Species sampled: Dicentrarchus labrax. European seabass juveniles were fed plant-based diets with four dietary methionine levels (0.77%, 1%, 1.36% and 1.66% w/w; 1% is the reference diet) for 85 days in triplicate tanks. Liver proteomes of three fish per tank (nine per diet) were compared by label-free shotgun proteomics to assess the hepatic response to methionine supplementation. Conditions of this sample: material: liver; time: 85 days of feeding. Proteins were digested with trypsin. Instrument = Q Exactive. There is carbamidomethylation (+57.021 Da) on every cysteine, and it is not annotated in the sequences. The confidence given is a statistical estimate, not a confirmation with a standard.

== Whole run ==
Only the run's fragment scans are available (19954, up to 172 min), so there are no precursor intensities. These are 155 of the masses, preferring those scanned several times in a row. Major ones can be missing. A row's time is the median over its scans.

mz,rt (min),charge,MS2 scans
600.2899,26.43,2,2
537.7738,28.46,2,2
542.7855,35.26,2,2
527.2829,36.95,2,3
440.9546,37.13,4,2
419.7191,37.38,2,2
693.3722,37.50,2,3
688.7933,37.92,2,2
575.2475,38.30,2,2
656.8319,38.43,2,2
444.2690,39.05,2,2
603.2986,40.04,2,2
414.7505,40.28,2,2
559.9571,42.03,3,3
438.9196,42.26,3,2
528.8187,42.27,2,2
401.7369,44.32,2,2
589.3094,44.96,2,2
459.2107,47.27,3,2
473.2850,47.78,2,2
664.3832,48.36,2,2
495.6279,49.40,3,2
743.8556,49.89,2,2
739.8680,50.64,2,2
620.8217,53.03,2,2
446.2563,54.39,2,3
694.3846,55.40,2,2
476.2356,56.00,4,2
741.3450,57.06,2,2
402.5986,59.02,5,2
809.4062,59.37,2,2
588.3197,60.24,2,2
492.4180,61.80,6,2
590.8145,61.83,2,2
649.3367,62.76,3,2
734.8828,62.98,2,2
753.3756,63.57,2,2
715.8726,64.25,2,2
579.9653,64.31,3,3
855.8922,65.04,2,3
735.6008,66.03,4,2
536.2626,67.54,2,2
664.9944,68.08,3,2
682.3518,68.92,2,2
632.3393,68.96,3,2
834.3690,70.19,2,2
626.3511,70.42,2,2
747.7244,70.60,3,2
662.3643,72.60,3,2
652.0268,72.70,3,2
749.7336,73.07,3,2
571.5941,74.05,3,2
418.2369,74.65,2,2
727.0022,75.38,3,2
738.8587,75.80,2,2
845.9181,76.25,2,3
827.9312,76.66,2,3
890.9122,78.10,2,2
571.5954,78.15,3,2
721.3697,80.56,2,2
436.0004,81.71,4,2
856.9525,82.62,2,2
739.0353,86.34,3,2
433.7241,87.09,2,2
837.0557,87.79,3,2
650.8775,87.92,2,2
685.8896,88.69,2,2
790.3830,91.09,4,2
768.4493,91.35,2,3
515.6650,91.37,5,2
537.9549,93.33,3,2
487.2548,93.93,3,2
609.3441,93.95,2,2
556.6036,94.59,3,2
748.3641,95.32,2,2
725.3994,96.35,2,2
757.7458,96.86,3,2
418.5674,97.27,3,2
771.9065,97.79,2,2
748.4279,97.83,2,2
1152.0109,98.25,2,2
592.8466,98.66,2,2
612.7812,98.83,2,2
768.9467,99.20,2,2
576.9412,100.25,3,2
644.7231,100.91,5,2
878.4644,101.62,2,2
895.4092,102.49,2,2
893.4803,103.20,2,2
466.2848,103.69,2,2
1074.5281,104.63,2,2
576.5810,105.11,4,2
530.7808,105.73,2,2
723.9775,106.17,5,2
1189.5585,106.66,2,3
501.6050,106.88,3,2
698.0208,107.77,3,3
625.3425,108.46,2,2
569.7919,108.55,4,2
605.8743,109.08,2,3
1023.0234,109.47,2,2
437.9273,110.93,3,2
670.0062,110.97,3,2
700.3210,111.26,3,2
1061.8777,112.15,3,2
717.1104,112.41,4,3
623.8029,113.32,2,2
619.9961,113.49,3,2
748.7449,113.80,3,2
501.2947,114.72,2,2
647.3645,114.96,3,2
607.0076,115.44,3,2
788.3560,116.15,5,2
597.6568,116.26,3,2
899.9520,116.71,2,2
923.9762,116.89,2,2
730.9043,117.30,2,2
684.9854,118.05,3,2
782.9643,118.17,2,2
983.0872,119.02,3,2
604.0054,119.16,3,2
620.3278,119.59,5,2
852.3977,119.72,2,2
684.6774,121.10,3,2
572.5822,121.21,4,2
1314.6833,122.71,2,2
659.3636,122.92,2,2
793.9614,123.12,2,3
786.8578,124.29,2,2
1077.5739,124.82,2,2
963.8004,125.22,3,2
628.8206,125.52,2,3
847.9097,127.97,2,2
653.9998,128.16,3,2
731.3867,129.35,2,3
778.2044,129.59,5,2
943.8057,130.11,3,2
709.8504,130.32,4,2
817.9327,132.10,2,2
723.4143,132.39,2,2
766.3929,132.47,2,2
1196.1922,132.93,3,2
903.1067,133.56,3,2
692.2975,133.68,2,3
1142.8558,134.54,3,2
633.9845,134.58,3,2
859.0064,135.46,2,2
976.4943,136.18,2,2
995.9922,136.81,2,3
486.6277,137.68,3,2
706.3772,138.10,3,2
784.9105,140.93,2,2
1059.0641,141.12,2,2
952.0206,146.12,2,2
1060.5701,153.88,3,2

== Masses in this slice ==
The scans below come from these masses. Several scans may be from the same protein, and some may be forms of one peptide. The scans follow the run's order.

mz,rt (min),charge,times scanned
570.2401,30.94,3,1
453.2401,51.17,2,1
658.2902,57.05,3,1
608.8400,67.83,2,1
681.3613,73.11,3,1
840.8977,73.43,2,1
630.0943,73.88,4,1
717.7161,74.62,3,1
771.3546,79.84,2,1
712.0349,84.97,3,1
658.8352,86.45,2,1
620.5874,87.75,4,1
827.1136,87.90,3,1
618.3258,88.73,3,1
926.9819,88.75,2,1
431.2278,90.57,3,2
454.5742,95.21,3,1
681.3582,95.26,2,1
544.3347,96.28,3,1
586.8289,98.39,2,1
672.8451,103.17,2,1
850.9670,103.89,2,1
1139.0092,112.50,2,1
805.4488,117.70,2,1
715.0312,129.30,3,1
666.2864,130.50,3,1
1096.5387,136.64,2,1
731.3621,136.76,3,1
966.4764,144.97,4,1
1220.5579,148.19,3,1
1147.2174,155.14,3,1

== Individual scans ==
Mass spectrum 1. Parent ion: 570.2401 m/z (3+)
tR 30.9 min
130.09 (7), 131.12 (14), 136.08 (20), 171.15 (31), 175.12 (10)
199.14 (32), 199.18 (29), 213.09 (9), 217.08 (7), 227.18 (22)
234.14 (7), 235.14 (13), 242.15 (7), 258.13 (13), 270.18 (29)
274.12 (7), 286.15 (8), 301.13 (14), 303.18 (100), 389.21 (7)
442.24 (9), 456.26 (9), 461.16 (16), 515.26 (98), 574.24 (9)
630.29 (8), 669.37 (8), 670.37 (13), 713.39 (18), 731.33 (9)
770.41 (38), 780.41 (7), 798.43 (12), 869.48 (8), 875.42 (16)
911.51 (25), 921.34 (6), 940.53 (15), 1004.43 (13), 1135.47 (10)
Proposed sequence: ICYHMGSETDPDQR
Posterior probability: 0.99
Protein: Peroxisomal sarcosine oxidase (pipox, A0A8C4E2U3)
Fragment annotation:
136.08,Y immonium
175.12,y1
213.09,internal-DP
217.08,internal-SE
258.13,y4²⁺
274.12,b2
286.15,y2-NH3
301.13,internal-YH
303.18,y2
461.16,internal-CYH
515.26,y4
574.24,b4
630.29,y5
731.33,y6
1004.43,y9
1135.47,y10

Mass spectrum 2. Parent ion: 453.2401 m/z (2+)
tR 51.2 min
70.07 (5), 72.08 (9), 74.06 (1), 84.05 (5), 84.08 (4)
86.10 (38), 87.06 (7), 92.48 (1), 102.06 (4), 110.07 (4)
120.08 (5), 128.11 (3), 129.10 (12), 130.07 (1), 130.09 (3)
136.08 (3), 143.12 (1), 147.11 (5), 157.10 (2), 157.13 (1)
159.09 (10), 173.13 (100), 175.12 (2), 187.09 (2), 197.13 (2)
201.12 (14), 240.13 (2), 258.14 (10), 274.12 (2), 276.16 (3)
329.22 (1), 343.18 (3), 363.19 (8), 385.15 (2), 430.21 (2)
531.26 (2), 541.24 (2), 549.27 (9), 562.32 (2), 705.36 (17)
Proposed sequence: SLGVWSEK
Posterior probability: 0.99
Protein: Solute carrier family 2 facilitated glucose transporter member 2 (GLUT-2, A8QIF7)
Fragment annotation:
72.08,V immonium
84.05,E-H2O immonium
84.08,K-NH3 immonium
86.10,L/I immonium
102.06,E immonium
129.10,y1-H2O
130.09,y1-NH3
147.11,y1
157.10,internal-GV
159.09,W immonium
173.13,a2
201.12,b2
240.13,b3-H2O
258.14,b3
274.12,internal-WS
276.16,y2
343.18,internal-GVW
363.19,y3
430.21,internal-GVWS
531.26,y4-H2O
549.27,y4
705.36,y6

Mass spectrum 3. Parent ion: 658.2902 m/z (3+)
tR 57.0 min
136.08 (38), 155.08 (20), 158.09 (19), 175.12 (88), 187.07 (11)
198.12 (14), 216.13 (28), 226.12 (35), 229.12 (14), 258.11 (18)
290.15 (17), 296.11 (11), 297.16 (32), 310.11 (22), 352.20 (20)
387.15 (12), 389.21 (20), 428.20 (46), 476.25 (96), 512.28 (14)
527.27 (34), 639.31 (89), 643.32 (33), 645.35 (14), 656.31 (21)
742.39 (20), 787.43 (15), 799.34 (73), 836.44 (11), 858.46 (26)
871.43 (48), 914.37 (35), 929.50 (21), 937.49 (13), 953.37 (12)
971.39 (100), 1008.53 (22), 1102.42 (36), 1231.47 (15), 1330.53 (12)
Proposed sequence: SKPGAAMVEMGDCYSVDR
Posterior probability: 0.99
Protein: a variant or close relative of RRM domain-containing protein (LOC127362630, A0A8C4HIL3)
Fragment annotation:
136.08,Y immonium
155.08,internal-PG
158.09,y1-NH3
175.12,y1
198.12,b2-H2O
216.13,b2
226.12,internal-PGA
229.12,internal-VE
290.15,y2
297.16,internal-PGAA
352.20,b4-H2O
389.21,y3
428.20,internal-PGAAM
476.25,y4
512.28,b6
527.27,internal-PGAAMV
639.31,y5
643.32,b7
742.39,b8
799.34,y6
871.43,b9
914.37,y7
953.37,y8-H2O
971.39,y8
1102.42,y9
1231.47,y10
1330.53,y11

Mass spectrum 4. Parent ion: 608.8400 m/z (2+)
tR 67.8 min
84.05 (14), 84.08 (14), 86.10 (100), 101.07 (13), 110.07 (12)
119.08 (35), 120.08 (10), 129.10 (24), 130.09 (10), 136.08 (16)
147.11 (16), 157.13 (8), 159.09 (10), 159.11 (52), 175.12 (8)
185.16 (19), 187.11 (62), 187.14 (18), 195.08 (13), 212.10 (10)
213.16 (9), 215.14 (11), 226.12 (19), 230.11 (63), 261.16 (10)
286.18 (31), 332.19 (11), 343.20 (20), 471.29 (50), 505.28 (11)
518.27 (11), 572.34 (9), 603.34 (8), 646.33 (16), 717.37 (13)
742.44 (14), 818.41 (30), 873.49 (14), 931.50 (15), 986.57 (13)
Proposed sequence: SVVITAGAWANK
Posterior probability: 0.99
Protein: Peroxisomal sarcosine oxidase (pipox, A0A8C4E2U3)
Fragment annotation:
84.08,K-NH3 immonium
86.10,L/I immonium
129.10,y1-H2O
130.09,y1-NH3
147.11,y1
159.09,W immonium
159.11,a2
185.16,internal-VI-CO
187.11,b2
187.14,internal-IT-CO
212.10,internal-TAG-H2O
213.16,internal-VI
215.14,internal-IT
230.11,internal-TAG
261.16,y2
286.18,b3
332.19,y3
343.20,internal-ITAG
518.27,y4
646.33,y6
717.37,y7
818.41,y8
931.50,y9

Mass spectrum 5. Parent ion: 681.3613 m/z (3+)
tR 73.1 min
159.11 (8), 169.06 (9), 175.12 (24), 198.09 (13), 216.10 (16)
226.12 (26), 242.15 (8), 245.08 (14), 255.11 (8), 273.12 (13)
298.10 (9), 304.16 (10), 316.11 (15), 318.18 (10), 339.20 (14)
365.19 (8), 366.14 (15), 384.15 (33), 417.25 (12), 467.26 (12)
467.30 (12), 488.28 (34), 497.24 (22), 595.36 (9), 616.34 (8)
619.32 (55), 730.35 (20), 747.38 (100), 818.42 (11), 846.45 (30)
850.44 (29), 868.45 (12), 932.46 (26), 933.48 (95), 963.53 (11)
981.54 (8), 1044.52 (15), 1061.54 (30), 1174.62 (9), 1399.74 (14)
Proposed sequence: EGSQLKPQIQSVQMAIER
Posterior probability: 0.99
Protein: NHP2-like protein 1 (snu13b, A0A8C4FFH1)
Fragment annotation:
169.06,b2-H2O
175.12,y1
198.09,internal-SQ-H2O
216.10,internal-SQ
226.12,internal-PQ
242.15,internal-QL
255.11,internal-GSQ-H2O
273.12,internal-GSQ
304.16,y2
339.20,internal-PQI
365.19,y6-H2O²⁺
384.15,b4-H2O
417.25,y3
467.26,internal-PQIQ
467.30,internal-QLKP
488.28,y4
497.24,b5-H2O
619.32,y5
730.35,y6-NH3
747.38,y6
846.45,y7
850.44,b8-H2O
868.45,b8
933.48,y8
963.53,b9-H2O
981.54,b9
1044.52,y9-NH3
1061.54,y9
1174.62,y10
1399.74,y12

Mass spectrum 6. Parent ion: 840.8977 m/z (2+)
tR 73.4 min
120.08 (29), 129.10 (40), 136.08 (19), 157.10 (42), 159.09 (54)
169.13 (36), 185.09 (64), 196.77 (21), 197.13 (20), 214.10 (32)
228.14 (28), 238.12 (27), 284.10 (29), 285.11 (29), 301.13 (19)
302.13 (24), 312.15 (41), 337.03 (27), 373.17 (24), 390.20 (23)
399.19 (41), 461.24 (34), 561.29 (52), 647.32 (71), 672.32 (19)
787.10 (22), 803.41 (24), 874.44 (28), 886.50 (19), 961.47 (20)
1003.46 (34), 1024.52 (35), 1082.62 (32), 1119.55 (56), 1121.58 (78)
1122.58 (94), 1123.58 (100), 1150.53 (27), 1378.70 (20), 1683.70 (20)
Proposed sequence: SPVDYGTSAGVWAQDK
Posterior probability: 0.99
Protein: YTH domain-containing family protein (ythdf1, A0A8P4GLQ8)
Fragment annotation:
129.10,y1-H2O
136.08,Y immonium
157.10,a2
159.09,W immonium
185.09,b2
228.14,internal-AGV
312.15,internal-PVD
373.17,y3-NH3
390.20,y3
399.19,b4
461.24,y4
647.32,y5
803.41,y7
874.44,y8
961.47,y9
1119.55,y11

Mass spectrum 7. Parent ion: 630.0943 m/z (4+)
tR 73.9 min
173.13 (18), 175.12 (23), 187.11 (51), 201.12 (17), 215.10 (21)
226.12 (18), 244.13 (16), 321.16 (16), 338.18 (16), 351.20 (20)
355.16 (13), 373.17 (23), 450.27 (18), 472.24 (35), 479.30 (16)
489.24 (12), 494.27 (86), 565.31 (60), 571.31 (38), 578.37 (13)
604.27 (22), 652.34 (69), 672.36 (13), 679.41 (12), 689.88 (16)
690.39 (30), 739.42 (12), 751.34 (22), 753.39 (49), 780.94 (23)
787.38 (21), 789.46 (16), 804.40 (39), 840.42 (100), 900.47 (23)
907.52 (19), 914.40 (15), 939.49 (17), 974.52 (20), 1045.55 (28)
Proposed sequence: DKEVVTDIKPGPVVTVSTSAGVYR
Posterior probability: 0.99
Protein: Peroxisomal sarcosine oxidase (pipox, A0A8C4E2U3)
Fragment annotation:
173.13,internal-VT-CO
175.12,y1
187.11,internal-VS
201.12,internal-VT
226.12,b2-H2O
244.13,b2
321.16,y2-NH3
338.18,y2
351.20,internal-PGPV
355.16,b3-H2O
373.17,b3
450.27,internal-PGPVV
472.24,b4
494.27,y4
565.31,y5
571.31,b5
652.34,y6
672.36,b6
689.88,b13²⁺
739.42,b14²⁺
753.39,y7
780.94,b15-H2O²⁺
787.38,b7
840.42,y8
900.47,b8
939.49,y9

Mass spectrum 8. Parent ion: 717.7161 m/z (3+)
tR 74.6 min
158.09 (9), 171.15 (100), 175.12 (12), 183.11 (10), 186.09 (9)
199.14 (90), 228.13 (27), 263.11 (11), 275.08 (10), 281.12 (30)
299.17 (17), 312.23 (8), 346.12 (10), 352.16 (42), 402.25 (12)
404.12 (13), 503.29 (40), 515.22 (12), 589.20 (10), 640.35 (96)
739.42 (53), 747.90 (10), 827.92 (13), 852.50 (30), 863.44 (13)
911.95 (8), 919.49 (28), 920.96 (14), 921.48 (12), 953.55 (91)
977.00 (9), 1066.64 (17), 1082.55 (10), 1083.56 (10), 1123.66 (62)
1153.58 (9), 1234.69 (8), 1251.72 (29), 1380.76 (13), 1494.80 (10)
Proposed sequence: VVINACNEQGITLVHTNLR
Posterior probability: 0.99
Protein: Bifunctional purine biosynthesis protein ATIC (atic, A0A8C4HXH0)
Fragment annotation:
158.09,y1-NH3
171.15,a2
175.12,y1
186.09,internal-NA
199.14,b2
228.13,internal-IN
275.08,internal-CN
299.17,internal-INA
312.23,b3
346.12,internal-NAC
402.25,y3
404.12,internal-CNE
503.29,y4
640.35,y5
739.42,y6
747.90,y13²⁺
827.92,y14²⁺
852.50,y7
863.44,y15²⁺
911.95,y16-NH3²⁺
953.55,y8
977.00,y17²⁺
1066.64,y9
1123.66,y10
1234.69,y11-NH3
1251.72,y11
1380.76,y12
1494.80,y13

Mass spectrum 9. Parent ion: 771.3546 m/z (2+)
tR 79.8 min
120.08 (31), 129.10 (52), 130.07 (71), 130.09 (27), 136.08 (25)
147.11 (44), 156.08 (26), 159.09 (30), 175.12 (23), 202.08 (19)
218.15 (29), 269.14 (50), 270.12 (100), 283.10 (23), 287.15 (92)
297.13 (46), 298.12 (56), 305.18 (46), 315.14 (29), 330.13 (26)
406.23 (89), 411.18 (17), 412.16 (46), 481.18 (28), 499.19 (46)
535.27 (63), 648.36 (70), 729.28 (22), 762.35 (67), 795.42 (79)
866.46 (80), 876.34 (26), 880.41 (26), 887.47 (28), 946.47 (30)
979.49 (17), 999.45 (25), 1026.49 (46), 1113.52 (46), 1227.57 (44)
Proposed sequence: QWNSCAFLETSAK
Posterior probability: 0.99
Protein: Ras-related protein Rap-1b (LOC127358598, A0A8C4H588)
Fragment annotation:
120.08,F immonium
129.10,y1-H2O
130.09,y1-NH3
147.11,y1
159.09,W immonium
202.08,internal-NS
218.15,y2
287.15,a2
297.13,b2-H2O
298.12,b2-NH3
305.18,y3
315.14,b2
406.23,y4
411.18,b3-H2O
412.16,b3-NH3
499.19,b4-NH3
535.27,y5
648.36,y6
729.28,b6-H2O
762.35,p-H2O²⁺
795.42,y7
866.46,y8
876.34,b7-H2O
1026.49,y9
1113.52,y10
1227.57,y11

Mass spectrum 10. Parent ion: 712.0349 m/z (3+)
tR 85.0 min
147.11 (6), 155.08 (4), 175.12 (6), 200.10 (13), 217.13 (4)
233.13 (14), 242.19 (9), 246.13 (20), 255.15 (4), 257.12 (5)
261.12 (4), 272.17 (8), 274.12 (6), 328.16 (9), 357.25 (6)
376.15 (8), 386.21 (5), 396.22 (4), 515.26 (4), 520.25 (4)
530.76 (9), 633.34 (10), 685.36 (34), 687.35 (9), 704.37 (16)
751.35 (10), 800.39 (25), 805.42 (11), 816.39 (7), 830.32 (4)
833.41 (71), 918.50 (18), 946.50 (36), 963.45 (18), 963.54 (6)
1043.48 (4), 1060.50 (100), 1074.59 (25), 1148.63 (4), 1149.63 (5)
Proposed sequence: RDFTLAELKPYDGLENPR
Posterior probability: 0.99
Protein: Membrane-associated progesterone receptor component 1 (pgrmc1, A0A8P4KEQ8)
Fragment annotation:
175.12,y1
233.13,internal-PY-CO
242.19,internal-LK
255.15,y2-NH3
261.12,internal-PY
272.17,y2
376.15,internal-PYD
386.21,y3
515.26,y4
520.25,b4
530.76,y9²⁺
633.34,b5
685.36,y6
687.35,b6-NH3
704.37,b6
800.39,y7
805.42,a7
816.39,b7-NH3
833.41,b7
918.50,a8
946.50,b8
963.45,y8
1043.48,y9-NH3
1060.50,y9
1074.59,b9

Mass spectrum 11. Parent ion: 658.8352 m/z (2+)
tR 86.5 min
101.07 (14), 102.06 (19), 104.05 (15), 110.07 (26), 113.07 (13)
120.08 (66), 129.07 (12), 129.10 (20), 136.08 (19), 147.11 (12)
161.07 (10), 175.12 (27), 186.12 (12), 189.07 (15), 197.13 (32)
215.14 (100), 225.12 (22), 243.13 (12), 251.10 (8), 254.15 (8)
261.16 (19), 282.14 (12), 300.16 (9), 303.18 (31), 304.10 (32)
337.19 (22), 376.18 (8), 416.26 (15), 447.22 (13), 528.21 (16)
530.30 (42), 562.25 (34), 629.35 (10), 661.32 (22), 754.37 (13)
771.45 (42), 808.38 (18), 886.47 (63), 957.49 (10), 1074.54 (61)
Proposed sequence: EIGMDLQNLGAR
Posterior probability: 0.99
Protein: Hydroxyacid-oxoacid transhydrogenase, mitochondrial (adhfe1, A0A8P4GFW0)
Fragment annotation:
101.07,Q immonium
102.06,a1
104.05,M immonium
129.07,internal-GA
161.07,internal-GM-CO
175.12,y1
189.07,internal-GM
215.14,a2
225.12,b2-H2O
243.13,b2
282.14,b3-H2O
300.16,b3
303.18,y3
304.10,internal-GMD
416.26,y4
528.21,b5-H2O
530.30,y5
771.45,y7
886.47,y8
1074.54,y10
Probable co-eluting peptide: MPHQLFINGEFVDADGGK (3+, m/z 658.98): y1 147.11, y3 261.16, y4 376.18, y5 447.22, y6 562.25, y7 661.32, b6 754.37, y8 808.38

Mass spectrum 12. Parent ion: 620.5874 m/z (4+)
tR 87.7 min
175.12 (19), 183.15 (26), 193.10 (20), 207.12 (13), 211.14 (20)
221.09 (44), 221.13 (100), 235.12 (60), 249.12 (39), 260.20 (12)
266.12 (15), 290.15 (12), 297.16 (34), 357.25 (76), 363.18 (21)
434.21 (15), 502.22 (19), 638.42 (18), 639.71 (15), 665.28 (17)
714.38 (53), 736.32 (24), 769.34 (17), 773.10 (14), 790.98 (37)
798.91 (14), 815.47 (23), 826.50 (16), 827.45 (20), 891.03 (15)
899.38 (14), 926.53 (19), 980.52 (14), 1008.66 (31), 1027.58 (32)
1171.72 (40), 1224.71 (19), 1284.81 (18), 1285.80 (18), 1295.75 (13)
Proposed sequence: YGMNPHQAPAQLYTLRPALPLK
Posterior probability: 0.90
Protein: Bifunctional purine biosynthesis protein ATIC (atic, A0A8C4HXH0)
Fragment annotation:
193.10,a2
221.09,b2
260.20,y2
297.16,internal-QAP
357.25,y3
363.18,internal-PHQ
434.21,internal-PHQA
638.42,y6
639.71,y17³⁺
790.98,y14²⁺
826.50,y15²⁺
899.38,b8
1008.66,y9
1171.72,y10
1284.81,y11
1285.80,y11 13C

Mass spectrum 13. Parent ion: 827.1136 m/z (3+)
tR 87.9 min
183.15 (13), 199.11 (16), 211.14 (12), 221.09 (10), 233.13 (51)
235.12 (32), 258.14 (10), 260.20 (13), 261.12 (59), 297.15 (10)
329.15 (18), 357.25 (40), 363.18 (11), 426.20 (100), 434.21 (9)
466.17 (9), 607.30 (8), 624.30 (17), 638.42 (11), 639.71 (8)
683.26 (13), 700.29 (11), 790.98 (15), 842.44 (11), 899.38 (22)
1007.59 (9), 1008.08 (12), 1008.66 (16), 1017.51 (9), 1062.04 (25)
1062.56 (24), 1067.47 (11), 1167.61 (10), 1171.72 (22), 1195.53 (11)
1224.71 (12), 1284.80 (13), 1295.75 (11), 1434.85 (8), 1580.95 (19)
Same neutral mass as scan 12, in a different charge state and at about the same time. The peaks in common include scan 12's b8, y2, y3, y6, y9, y10, y11 and y14²⁺.
Proposed sequence: YGMNPHQAPAQLYTLRPALPLK
Posterior probability: 0.99
Protein: Bifunctional purine biosynthesis protein ATIC (atic, A0A8C4HXH0)
Fragment annotation:
221.09,b2
260.20,y2
297.15,internal-QAP
357.25,y3
363.18,internal-PHQ
434.21,internal-PHQA
466.17,b4
638.42,y6
683.26,b6-NH3
700.29,b6
790.98,y14²⁺
899.38,b8
1007.59,y18²⁺
1008.08,y18²⁺ 13C
1008.66,y9
1062.04,b19²⁺
1067.47,b10
1171.72,y10
1195.53,b11
1284.80,y11
1580.95,y14

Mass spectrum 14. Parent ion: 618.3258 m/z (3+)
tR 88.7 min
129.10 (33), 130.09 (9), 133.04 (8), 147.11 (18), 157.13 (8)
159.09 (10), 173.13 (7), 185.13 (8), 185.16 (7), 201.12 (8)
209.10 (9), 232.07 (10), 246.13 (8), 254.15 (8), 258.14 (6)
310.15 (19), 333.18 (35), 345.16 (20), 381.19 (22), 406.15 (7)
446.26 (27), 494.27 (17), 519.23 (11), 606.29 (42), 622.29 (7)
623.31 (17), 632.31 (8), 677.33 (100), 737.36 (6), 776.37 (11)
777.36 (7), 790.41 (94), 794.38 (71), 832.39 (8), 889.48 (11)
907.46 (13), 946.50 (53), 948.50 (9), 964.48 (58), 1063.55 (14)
Proposed sequence: TAHALENGLGVIACIGEK
Posterior probability: 0.99
Protein: Triosephosphate isomerase (tpi1b, A0A8C4EEL3)
Fragment annotation:
129.10,y1-H2O
130.09,y1-NH3
133.04,C(cam) immonium
147.11,y1
157.13,internal-AL-CO
185.13,internal-AL
209.10,internal-AH
232.07,internal-AC
258.14,y2-H2O
310.15,b3
333.18,y3
345.16,internal-IAC
381.19,b4
446.26,y4
494.27,b5
606.29,y5
623.31,b6
677.33,y6
737.36,b7
776.37,b8-H2O
790.41,y7
794.38,b8
889.48,y8
907.46,b9
946.50,y9
964.48,b10
1063.55,b11

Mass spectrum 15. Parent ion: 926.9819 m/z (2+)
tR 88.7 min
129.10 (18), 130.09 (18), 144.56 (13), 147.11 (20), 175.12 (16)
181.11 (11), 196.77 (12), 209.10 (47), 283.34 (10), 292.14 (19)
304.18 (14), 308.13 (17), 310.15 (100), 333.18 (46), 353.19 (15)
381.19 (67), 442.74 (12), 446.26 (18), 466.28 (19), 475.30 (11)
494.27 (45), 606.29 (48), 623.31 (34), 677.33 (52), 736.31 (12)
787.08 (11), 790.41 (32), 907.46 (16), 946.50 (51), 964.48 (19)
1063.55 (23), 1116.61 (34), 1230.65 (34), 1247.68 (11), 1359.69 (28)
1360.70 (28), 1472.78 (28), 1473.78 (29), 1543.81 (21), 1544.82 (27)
Same neutral mass as scan 14, at another charge and at about the same time. Recurring here: scan 14's b11, y1, y3, y4, y5, y6, y7 and y9.
Proposed sequence: TAHALENGLGVIACIGEK
Posterior probability: 0.99
Protein: Triosephosphate isomerase (tpi1b, A0A8C4EEL3)
Fragment annotation:
129.10,y1-H2O
130.09,y1-NH3
147.11,y1
181.11,internal-AH-CO
209.10,internal-AH
292.14,b3-H2O
310.15,b3
333.18,y3
353.19,a4
381.19,b4
446.26,y4
466.28,a5
494.27,b5
606.29,y5
623.31,b6
677.33,y6
790.41,y7
907.46,b9
946.50,y9
964.48,b10
1063.55,b11
1116.61,y11
1230.65,y12
1247.68,b13
1359.69,y13
1360.70,y13 13C
1472.78,y14
1473.78,y14 13C
1543.81,y15
1544.82,y15 13C

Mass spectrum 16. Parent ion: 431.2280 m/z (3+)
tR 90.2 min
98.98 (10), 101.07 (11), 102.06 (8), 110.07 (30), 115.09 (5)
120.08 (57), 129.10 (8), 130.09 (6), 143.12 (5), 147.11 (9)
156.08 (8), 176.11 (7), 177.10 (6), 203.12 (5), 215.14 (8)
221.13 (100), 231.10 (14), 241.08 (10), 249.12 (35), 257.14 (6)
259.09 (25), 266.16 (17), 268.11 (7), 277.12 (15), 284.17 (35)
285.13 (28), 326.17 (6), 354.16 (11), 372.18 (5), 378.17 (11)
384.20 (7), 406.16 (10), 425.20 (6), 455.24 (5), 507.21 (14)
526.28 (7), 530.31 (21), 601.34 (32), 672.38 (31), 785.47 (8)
Proposed sequence: TFEEIAAVFHK
Posterior probability: 0.99
Protein: Solute carrier family 2 facilitated glucose transporter member 2 (GLUT-2, A8QIF7)
Fragment annotation:
102.06,E immonium
110.07,H immonium
120.08,F immonium
129.10,y1-H2O
130.09,y1-NH3
147.11,y1
221.13,a2
231.10,internal-EE-CO
241.08,internal-EE-H2O
249.12,b2
257.14,internal-FH-CO
259.09,internal-EE
266.16,y2-H2O
277.12,internal-FE
284.17,y2
285.13,internal-FH
354.16,internal-EEI-H2O
372.18,internal-EEI
378.17,b3
384.20,internal-VFH
406.16,internal-FEE
455.24,internal-AVFH
507.21,b4
530.31,y4
601.34,y5
672.38,y6
785.47,y7

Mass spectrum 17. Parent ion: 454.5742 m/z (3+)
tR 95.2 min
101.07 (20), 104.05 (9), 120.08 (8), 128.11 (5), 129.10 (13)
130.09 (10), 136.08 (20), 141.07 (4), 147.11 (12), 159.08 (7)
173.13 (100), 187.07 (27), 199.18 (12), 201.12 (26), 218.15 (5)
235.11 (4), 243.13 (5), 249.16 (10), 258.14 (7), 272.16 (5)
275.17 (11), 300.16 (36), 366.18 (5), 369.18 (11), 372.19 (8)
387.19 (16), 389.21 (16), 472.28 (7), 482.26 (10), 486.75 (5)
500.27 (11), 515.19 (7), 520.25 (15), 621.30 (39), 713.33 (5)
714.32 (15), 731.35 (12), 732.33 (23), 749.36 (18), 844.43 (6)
Proposed sequence: SLGELIQTMNGAK
Posterior probability: 0.99
Protein: Triosephosphate isomerase (tpi1b, A0A8C4EEL3)
Fragment annotation:
101.07,Q immonium
104.05,M immonium
129.10,y1-H2O
130.09,y1-NH3
147.11,y1
159.08,internal-GE-CO
173.13,a2
187.07,internal-GE
201.12,b2
218.15,y2
243.13,internal-EL
258.14,b3
275.17,y3
300.16,internal-LGE
366.18,y7-H2O²⁺
369.18,b4-H2O
372.19,y4-NH3
387.19,b4
389.21,y4
472.28,a5
482.26,b5-H2O
500.27,b5
520.25,y5
621.30,y6
731.35,y7-H2O
732.33,y7-NH3
749.36,y7
844.43,y8-H2O

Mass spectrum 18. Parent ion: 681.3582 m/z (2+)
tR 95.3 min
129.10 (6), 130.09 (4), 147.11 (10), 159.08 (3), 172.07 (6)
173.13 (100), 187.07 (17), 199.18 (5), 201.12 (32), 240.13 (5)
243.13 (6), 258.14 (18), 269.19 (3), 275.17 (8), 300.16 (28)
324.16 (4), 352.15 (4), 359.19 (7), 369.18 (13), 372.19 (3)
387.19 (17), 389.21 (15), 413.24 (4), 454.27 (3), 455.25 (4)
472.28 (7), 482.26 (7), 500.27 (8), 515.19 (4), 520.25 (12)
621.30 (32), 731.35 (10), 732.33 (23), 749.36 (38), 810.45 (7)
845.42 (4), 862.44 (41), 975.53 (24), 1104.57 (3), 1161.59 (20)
The same neutral mass as scan 17, in a different charge state and at about the same time. Recurring here: that scan's b4, b5, y1, y3, y4, y5, y6 and y7.
Proposed sequence: SLGELIQTMNGAK
Posterior probability: 0.99
Protein: Triosephosphate isomerase (tpi1b, A0A8C4EEL3)
Fragment annotation:
129.10,y1-H2O
130.09,y1-NH3
147.11,y1
159.08,internal-GE-CO
172.07,internal-NG
173.13,a2
187.07,internal-GE
201.12,b2
240.13,b3-H2O
243.13,internal-EL
258.14,b3
275.17,y3
300.16,internal-LGE
359.19,a4
369.18,b4-H2O
372.19,y4-NH3
387.19,b4
389.21,y4
413.24,internal-LGEL
472.28,a5
482.26,b5-H2O
500.27,b5
520.25,y5
621.30,y6
731.35,y7-H2O
732.33,y7-NH3
749.36,y7
845.42,y8-NH3
862.44,y8
975.53,y9
1104.57,y10
1161.59,y11

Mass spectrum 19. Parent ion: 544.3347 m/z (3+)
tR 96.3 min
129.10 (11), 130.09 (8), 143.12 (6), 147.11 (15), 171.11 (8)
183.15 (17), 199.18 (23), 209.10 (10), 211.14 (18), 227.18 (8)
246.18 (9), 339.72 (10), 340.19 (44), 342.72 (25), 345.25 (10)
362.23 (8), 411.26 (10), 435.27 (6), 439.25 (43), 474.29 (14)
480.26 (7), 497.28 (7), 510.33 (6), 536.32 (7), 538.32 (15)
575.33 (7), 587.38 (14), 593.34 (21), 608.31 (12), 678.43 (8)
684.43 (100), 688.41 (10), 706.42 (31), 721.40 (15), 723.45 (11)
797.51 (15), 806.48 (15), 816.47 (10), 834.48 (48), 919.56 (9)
Proposed sequence: LLAHTGLQLPLEVVK
Posterior probability: 0.99
Protein: Peroxisomal sarcosine oxidase (pipox, A0A8C4E2U3)
Fragment annotation:
129.10,y1-H2O
130.09,y1-NH3
143.12,internal-GL-CO
147.11,y1
171.11,internal-GL
183.15,internal-LP-CO
199.18,a2
209.10,internal-AH
211.14,internal-LP
227.18,b2
246.18,y2
340.19,internal-PLE
342.72,y6²⁺
345.25,y3
435.27,b4
439.25,internal-PLEV
474.29,y4
536.32,b5
538.32,internal-PLEVV
575.33,b6-H2O
587.38,y5
593.34,b6
678.43,a7
684.43,y6
688.41,b7-H2O
706.42,b7
797.51,y7
816.47,b8-H2O
834.48,b8

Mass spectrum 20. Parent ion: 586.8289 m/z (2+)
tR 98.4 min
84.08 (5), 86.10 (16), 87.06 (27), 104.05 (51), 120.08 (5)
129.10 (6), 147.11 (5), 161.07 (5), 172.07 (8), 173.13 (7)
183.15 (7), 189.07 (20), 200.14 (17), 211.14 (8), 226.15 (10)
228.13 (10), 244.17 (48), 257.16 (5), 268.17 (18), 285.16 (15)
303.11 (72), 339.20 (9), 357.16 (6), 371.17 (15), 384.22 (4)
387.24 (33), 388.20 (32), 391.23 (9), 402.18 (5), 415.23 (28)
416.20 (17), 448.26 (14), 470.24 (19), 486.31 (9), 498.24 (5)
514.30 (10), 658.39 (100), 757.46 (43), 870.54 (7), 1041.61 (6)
Proposed sequence: MGNIVPLGFPK
Posterior probability: 0.99
Protein: a variant or close relative of Cytochrome P450, family 2, subfamily N, polypeptide 13 (A0A8C4EUE6)
Fragment annotation:
84.08,K-NH3 immonium
86.10,L/I immonium
87.06,N immonium
104.05,M immonium
120.08,F immonium
129.10,y1-H2O
147.11,y1
161.07,a2
172.07,internal-GN
183.15,internal-PL-CO
189.07,b2
200.14,internal-NI-CO
211.14,internal-PL
226.15,y2-H2O
228.13,internal-NI
244.17,y2
268.17,internal-PLG
285.16,internal-GNI
303.11,b3
384.22,internal-GNIV
388.20,a4
391.23,y3
415.23,internal-PLGF
416.20,b4
448.26,y4
498.24,b5-NH3
658.39,y6
757.46,y7
870.54,y8
1041.61,y10

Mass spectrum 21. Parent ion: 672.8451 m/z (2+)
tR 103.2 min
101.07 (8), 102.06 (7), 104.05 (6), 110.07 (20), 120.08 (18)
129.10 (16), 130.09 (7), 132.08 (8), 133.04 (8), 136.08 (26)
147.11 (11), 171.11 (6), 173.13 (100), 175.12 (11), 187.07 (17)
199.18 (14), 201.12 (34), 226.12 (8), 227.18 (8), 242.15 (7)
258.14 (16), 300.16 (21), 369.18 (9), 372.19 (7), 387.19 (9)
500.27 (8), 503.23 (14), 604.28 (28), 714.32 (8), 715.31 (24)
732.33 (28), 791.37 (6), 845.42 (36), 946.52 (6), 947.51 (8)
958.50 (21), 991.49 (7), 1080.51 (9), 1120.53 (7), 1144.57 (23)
Relative to scan 17, the neutral mass is about 17.03 Da lighter. Recurring here: scan 17's b2, b3, b4, b5 and y1. Shifted by that mass: that scan's y4 to 372.19, y5 to 503.23, y6 to 604.28, y7 to 732.33.
Proposed sequence: SLGELIQTMN[Ammonia-loss]GAK
Posterior probability: 0.75
Protein: Triosephosphate isomerase (tpi1b, A0A8C4EEL3), if the peptide is right
Fragment annotation:
101.07,Q immonium
102.06,E immonium
104.05,M immonium
129.10,y1-H2O
130.09,y1-NH3
147.11,y1
171.11,internal-LG
173.13,a2
187.07,internal-GE
199.18,internal-LI-CO
201.12,b2
227.18,internal-LI
242.15,internal-IQ
258.14,b3
300.16,internal-LGE
369.18,b4-H2O
372.19,y4
387.19,b4
500.27,b5
503.23,y5
604.28,y6
714.32,y7-H2O
715.31,y7-NH3
732.33,y7
845.42,y8
958.50,y9
1144.57,y11

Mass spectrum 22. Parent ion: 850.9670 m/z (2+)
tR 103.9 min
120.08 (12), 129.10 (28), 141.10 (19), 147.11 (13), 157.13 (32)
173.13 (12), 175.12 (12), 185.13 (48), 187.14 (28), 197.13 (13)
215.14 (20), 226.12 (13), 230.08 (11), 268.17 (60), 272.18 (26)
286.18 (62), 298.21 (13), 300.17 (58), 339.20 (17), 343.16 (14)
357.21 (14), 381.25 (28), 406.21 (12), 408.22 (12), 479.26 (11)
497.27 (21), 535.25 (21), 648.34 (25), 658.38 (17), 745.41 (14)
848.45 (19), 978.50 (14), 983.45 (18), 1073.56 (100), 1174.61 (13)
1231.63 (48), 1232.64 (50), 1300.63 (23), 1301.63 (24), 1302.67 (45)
Proposed sequence: AITIAGTPQSIIECVK
Posterior probability: 0.99
Protein: PolyrC-binding protein 2 (PCBP2, E6ZF98)
Fragment annotation:
129.10,y1-H2O
147.11,y1
157.13,a2
185.13,b2
187.14,internal-IT-CO
197.13,internal-IT-H2O
215.14,internal-IT
226.12,internal-PQ
268.17,b3-H2O
286.18,b3
381.25,b4-H2O
406.21,y3
535.25,y4
648.34,y5
848.45,y7
1073.56,y9
1174.61,y10
1231.63,y11
1232.64,y11 13C
1302.67,y12

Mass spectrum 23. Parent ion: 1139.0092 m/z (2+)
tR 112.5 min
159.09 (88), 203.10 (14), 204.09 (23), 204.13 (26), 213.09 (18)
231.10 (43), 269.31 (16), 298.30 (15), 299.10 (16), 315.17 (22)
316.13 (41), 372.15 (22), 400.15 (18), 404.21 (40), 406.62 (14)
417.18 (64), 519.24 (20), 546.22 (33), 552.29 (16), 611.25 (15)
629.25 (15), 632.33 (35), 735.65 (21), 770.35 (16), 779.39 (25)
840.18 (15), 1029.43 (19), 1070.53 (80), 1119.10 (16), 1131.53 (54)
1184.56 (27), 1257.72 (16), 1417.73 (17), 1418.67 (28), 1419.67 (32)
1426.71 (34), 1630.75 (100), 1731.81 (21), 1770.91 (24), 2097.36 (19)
Proposed sequence: TEWETPDSFNPGHFLDAEGK
Posterior probability: 0.99
Protein: Cytochrome P450, family 2, subfamily N, polypeptide 13 (A0A8C4EUE6)
Fragment annotation:
159.09,W immonium
203.10,a2
204.13,y2
213.09,b2-H2O
231.10,b2
315.17,y3-H2O
316.13,internal-EW
404.21,y4
417.18,b3
519.24,y5
546.22,b4
552.29,internal-PGHFL
629.25,b5-H2O
632.33,y6
779.39,y7
1070.53,y10
1184.56,y11
1418.67,y13
1419.67,y13 13C
1630.75,y15
1731.81,y16

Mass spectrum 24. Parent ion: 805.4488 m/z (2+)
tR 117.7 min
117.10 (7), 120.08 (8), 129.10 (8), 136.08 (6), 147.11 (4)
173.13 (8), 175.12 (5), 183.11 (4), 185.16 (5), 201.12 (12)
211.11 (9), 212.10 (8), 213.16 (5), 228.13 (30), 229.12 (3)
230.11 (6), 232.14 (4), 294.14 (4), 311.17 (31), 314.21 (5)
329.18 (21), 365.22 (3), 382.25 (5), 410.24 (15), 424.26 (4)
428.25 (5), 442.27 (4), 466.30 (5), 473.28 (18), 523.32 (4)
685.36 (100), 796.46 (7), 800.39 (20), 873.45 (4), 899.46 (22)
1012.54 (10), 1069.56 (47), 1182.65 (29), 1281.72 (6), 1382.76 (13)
Proposed sequence: VQTVLGLVDPDQLGR
Posterior probability: 0.99
Protein: N-acetyltaurine hydrolase (A0A8C4HB12)
Fragment annotation:
173.13,internal-TV-CO
175.12,y1
183.11,internal-TV-H2O
185.16,internal-VL-CO
201.12,internal-TV
211.11,b2-NH3
212.10,internal-QT-H2O
213.16,internal-VL
228.13,b2
230.11,internal-QT
232.14,y2
311.17,b3-H2O
314.21,internal-TVL
329.18,b3
410.24,b4-H2O
428.25,b4
442.27,internal-QTVL
473.28,y4
523.32,b5-H2O
685.36,y6
800.39,y7
899.46,y8
1012.54,y9
1069.56,y10
1182.65,y11
1281.72,y12
1382.76,y13

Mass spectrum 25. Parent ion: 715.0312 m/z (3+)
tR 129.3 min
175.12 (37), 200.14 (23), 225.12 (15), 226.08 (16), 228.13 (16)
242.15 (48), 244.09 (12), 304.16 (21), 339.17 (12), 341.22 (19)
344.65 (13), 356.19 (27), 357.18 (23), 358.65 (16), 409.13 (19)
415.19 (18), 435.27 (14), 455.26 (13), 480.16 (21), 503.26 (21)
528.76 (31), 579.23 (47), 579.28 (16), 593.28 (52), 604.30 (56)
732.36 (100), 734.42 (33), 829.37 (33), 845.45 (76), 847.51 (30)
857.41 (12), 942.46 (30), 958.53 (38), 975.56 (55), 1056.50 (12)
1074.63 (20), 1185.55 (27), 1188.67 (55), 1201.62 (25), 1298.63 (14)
Proposed sequence: CQ[Ammonia-loss]HAVHLINELIQTAQER
Posterior probability: 0.75
Protein: K Homology domain-containing protein (LOC127365047, A0A8P4K8F4), if the peptide is right
Fragment annotation:
175.12,y1
200.14,internal-IN-CO
226.08,internal-NE-H2O
228.13,internal-IN
242.15,internal-IQ
244.09,internal-NE
304.16,y2
339.17,internal-INE-H2O
341.22,internal-LIN
357.18,internal-INE
358.65,b6²⁺
409.13,b3
415.19,b7²⁺
480.16,b4
503.26,y4
528.76,b9²⁺
579.23,b5
593.28,b10²⁺
604.30,y5
732.36,y6
829.37,b7
845.45,y7
942.46,b8
958.53,y8
1056.50,b9
1185.55,b10
1201.62,y10
1298.63,b11

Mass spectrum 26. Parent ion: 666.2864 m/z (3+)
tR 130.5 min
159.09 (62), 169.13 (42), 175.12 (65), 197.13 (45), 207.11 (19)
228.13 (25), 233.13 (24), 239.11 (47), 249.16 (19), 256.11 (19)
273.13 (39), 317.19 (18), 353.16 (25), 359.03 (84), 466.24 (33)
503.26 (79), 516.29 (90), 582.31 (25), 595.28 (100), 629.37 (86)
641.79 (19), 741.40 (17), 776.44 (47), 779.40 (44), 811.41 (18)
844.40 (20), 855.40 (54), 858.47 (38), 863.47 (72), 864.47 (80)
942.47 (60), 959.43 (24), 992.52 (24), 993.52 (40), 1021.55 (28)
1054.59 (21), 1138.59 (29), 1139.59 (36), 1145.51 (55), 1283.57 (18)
Proposed sequence: NWGEPMHWDFDMYIR
Posterior probability: 0.90
Protein: NADH dehydrogenase [ubiquinone] 1 beta subcomplex subunit 8, mitochondrial (A0A8P4FUX1)
Fragment annotation:
159.09,W immonium
175.12,y1
273.13,a2
582.31,y4
641.79,y9²⁺
844.40,y6
959.43,y7
1145.51,y8

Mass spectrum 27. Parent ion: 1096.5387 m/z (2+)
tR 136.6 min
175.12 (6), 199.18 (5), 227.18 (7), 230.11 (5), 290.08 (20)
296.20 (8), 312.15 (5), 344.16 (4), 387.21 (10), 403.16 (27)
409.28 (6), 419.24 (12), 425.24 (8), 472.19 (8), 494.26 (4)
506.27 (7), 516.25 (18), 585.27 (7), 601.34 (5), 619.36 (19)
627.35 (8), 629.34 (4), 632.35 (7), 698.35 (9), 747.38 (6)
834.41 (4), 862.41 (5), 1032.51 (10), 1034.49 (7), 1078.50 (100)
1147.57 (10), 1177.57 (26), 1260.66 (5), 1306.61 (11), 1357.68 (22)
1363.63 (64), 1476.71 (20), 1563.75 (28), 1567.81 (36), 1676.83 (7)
Proposed sequence: LLCELSLGEVPSCDLSPFR
Posterior probability: 0.99
Protein: Peroxisomal sarcosine oxidase (pipox, A0A8C4E2U3)
Fragment annotation:
175.12,y1
199.18,a2
227.18,b2
290.08,internal-CE
387.21,b3
403.16,internal-LCE
419.24,y3
506.27,y4
516.25,b4
601.34,a5
619.36,y5
629.34,b5
698.35,b6-H2O
1078.50,y9
1177.57,y10
1306.61,y11
1363.63,y12
1476.71,y13
1563.75,y14
1676.83,y15

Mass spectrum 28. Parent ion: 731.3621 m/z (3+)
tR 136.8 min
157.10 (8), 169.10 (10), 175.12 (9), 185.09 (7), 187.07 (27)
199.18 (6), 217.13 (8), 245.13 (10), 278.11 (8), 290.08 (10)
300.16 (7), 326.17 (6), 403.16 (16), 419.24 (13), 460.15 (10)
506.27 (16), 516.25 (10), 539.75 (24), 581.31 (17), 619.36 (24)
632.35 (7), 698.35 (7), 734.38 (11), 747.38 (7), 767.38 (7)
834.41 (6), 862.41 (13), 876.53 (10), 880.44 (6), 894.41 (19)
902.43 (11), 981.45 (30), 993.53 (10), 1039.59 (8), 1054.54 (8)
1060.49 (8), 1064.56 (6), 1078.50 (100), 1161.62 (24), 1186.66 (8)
Same neutral mass as scan 27, at another charge and at about the same time. Shared peaks include scan 27's b4, y1, y3, y4, y5 and y9.
Proposed sequence: LLCELSLGEVPSCDLSPFR
Posterior probability: 0.99
Protein: Peroxisomal sarcosine oxidase (pipox, A0A8C4E2U3)
Fragment annotation:
157.10,internal-PS-CO
175.12,y1
185.09,internal-PS
199.18,a2
245.13,y4-NH3²⁺
290.08,internal-CE
326.17,internal-EVP
403.16,internal-LCE
419.24,y3
460.15,internal-PSCD
506.27,y4
516.25,b4
539.75,y9²⁺
619.36,y5
698.35,b6-H2O
734.38,y6
894.41,y7
981.45,y8
1060.49,y9-H2O
1078.50,y9
Probable co-eluting peptide: EGIPALDNYLDKL (2+, m/z 730.89): b2 187.07, b3 300.16, y7 880.44, y8 993.53, y9 1064.56, y10 1161.62

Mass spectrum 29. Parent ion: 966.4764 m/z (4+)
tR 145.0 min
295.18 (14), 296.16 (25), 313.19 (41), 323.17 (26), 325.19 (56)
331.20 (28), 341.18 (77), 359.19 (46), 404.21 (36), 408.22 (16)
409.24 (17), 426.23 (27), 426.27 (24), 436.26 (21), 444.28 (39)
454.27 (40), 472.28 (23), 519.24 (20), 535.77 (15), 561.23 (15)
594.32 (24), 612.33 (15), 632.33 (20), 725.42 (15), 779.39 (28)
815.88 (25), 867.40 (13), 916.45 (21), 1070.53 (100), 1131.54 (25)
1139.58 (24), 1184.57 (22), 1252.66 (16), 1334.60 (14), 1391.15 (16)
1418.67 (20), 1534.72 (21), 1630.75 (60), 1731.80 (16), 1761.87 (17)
Compared with scan 23, the neutral mass is about 1585.87 Da heavier. The peaks in common include scan 23's y5, y6, y7, y10, y11, y13, y15 and y16.
Proposed sequence: GTSLLPNLTSVLFDKTEWETPDSFNPGHFLDAEGK
Posterior probability: 0.90
Protein: Cytochrome P450, family 2, subfamily N, polypeptide 13 (A0A8C4EUE6)
Fragment annotation:
325.19,internal-LPN
331.20,a4
341.18,b4-H2O
359.19,b4
404.21,y4
426.23,internal-PNLT
444.28,a5
454.27,b5-H2O
472.28,b5
519.24,y5
535.77,y10²⁺
561.23,internal-PDSFN
612.33,internal-PNLTSV
632.33,y6
779.39,y7
815.88,y15²⁺
916.45,y8
1070.53,y10
1184.57,y11
1418.67,y13
1630.75,y15
1731.80,y16

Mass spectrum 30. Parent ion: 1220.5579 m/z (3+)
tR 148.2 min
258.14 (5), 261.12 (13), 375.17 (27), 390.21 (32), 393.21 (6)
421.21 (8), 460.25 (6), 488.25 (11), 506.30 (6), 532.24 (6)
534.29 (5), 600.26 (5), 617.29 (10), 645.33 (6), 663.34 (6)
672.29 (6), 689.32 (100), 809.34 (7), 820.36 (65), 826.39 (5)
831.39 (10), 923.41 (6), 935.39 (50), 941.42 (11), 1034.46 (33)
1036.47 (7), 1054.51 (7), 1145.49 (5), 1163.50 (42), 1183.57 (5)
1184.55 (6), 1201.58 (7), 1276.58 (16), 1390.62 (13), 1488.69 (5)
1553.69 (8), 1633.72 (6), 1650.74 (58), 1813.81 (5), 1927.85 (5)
Proposed sequence: LGSYLEYDLFGTEMLNYPYNLEVDMPSDSQR
Posterior probability: 0.99
Protein: N-acetyltaurine hydrolase (A0A8C4HB12)
Fragment annotation:
258.14,b3
261.12,internal-YP
375.17,internal-NYP
390.21,y3
393.21,a4
421.21,b4
488.25,internal-LNYP
506.30,a5
534.29,b5
617.29,internal-PYNLE
645.33,b6-H2O
663.34,b6
672.29,y6-NH3
689.32,y6
820.36,y7
923.41,b8-H2O
935.39,y8
941.42,b8
1034.46,y9
1054.51,b9
1145.49,y10-H2O
1163.50,y10
1183.57,b10-H2O
1201.58,b10
1276.58,y11
1390.62,y12
1488.69,b13
1553.69,y13
1633.72,y14-NH3
1650.74,y14
1813.81,y15
1927.85,y16

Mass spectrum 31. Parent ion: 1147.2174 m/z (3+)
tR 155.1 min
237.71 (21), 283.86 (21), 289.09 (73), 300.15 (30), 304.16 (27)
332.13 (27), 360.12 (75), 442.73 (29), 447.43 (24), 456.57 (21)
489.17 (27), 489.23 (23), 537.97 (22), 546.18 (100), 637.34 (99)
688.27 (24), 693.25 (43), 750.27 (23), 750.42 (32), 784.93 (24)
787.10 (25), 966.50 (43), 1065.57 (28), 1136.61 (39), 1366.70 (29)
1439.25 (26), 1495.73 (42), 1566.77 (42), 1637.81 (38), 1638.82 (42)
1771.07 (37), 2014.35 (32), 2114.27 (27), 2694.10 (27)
Proposed sequence: [Acetyl]-MDAEGFGELLQQAEQLAAETEAVSELPHVER
Posterior probability: 0.99
Protein: Nuclear pore complex protein Nup93 (A0A8C4F030)
Fragment annotation:
289.09,b2
300.15,internal-GEL
304.16,y2
332.13,a3
360.12,b3
489.17,b4
546.18,b5
637.34,y5
693.25,b6
750.27,b7
750.42,y6
966.50,y8
1065.57,y9
1136.61,y10
1366.70,y12
1495.73,y13
1566.77,y14
1637.81,y15
1638.82,y15 13C

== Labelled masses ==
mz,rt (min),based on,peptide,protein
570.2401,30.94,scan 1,ICYHMGSETDPDQR,pipox
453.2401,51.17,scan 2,SLGVWSEK,GLUT-2
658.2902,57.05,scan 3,SKPGAAMVEMGDCYSVDR,a variant or close relative of RRM domain-containing protein (A0A8C4HIL3)
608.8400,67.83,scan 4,SVVITAGAWANK,pipox
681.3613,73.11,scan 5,EGSQLKPQIQSVQMAIER,snu13b
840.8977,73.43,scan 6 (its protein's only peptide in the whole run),SPVDYGTSAGVWAQDK,ythdf1 (rests on one peptide)
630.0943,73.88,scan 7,DKEVVTDIKPGPVVTVSTSAGVYR,pipox
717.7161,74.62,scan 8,VVINACNEQGITLVHTNLR,atic
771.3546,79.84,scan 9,QWNSCAFLETSAK,Ras-related protein Rap-1b (A0A8C4H588)
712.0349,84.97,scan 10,RDFTLAELKPYDGLENPR,pgrmc1
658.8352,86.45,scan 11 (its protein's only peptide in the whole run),EIGMDLQNLGAR,adhfe1 (rests on one peptide)
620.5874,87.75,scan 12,YGMNPHQAPAQLYTLRPALPLK,atic
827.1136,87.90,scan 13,YGMNPHQAPAQLYTLRPALPLK,atic
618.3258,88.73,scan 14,TAHALENGLGVIACIGEK,tpi1b
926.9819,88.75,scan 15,TAHALENGLGVIACIGEK,tpi1b
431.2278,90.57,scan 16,TFEEIAAVFHK,GLUT-2
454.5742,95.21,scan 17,SLGELIQTMNGAK,tpi1b
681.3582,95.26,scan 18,SLGELIQTMNGAK,tpi1b
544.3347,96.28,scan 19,LLAHTGLQLPLEVVK,pipox
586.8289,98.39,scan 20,MGNIVPLGFPK,"a variant or close relative of Cytochrome P450, family 2, subfamily N, polypeptide 13 (A0A8C4EUE6)"
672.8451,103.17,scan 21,SLGELIQTMN[Ammonia-loss]GAK (uncertain),"tpi1b, if the peptide is right"
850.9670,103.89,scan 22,AITIAGTPQSIIECVK,PCBP2
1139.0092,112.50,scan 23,TEWETPDSFNPGHFLDAEGK,"Cytochrome P450, family 2, subfamily N, polypeptide 13 (A0A8C4EUE6)"
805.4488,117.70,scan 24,VQTVLGLVDPDQLGR,N-acetyltaurine hydrolase (A0A8C4HB12)
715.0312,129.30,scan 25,CQ[Ammonia-loss]HAVHLINELIQTAQER (uncertain),"K Homology domain-containing protein (A0A8P4K8F4), if the peptide is right"
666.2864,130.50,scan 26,NWGEPMHWDFDMYIR,"NADH dehydrogenase [ubiquinone] 1 beta subcomplex subunit 8, mitochondrial (A0A8P4FUX1)"
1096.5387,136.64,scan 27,LLCELSLGEVPSCDLSPFR,pipox
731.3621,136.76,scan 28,LLCELSLGEVPSCDLSPFR,pipox
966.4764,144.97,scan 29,GTSLLPNLTSVLFDKTEWETPDSFNPGHFLDAEGK,"Cytochrome P450, family 2, subfamily N, polypeptide 13 (A0A8C4EUE6)"
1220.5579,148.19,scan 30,LGSYLEYDLFGTEMLNYPYNLEVDMPSDSQR,N-acetyltaurine hydrolase (A0A8C4HB12)
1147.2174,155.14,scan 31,[Acetyl]-MDAEGFGELLQQAEQLAAETEAVSELPHVER,Nuclear pore complex protein Nup93 (A0A8C4F030)

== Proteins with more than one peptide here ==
- Scans 1, 4, 7, 19, 27 and 28: 5 peptides of Peroxisomal sarcosine oxidase (pipox, A0A8C4E2U3). These scans cover residues 170-193, 196-222, 271-284 and 358-376 of its 388 residues.
- Scans 2 and 16: 2 peptides of Solute carrier family 2 facilitated glucose transporter member 2 (GLUT-2, A8QIF7). These scans cover residues 46-53 and 474-484 of its 507 residues.
- Scans 8, 12 and 13: 2 peptides of Bifunctional purine biosynthesis protein ATIC (atic, A0A8C4HXH0). These scans cover residues 208-229 and 569-587 of its 591 residues.
- Scans 14, 15, 17 and 18: 2 peptides of Triosephosphate isomerase (tpi1b, A0A8C4EEL3). These scans cover residues 19-31 and 112-129 of its 247 residues. Scan 21 may belong here too.
- Scans 20, 23 and 29: 3 peptides of Cytochrome P450, family 2, subfamily N, polypeptide 13 (A0A8C4EUE6) or of its close relatives.
- Scans 24 and 30: 2 peptides of N-acetyltaurine hydrolase (A0A8C4HB12). These scans cover residues 8-22 and 247-277 of its 317 residues.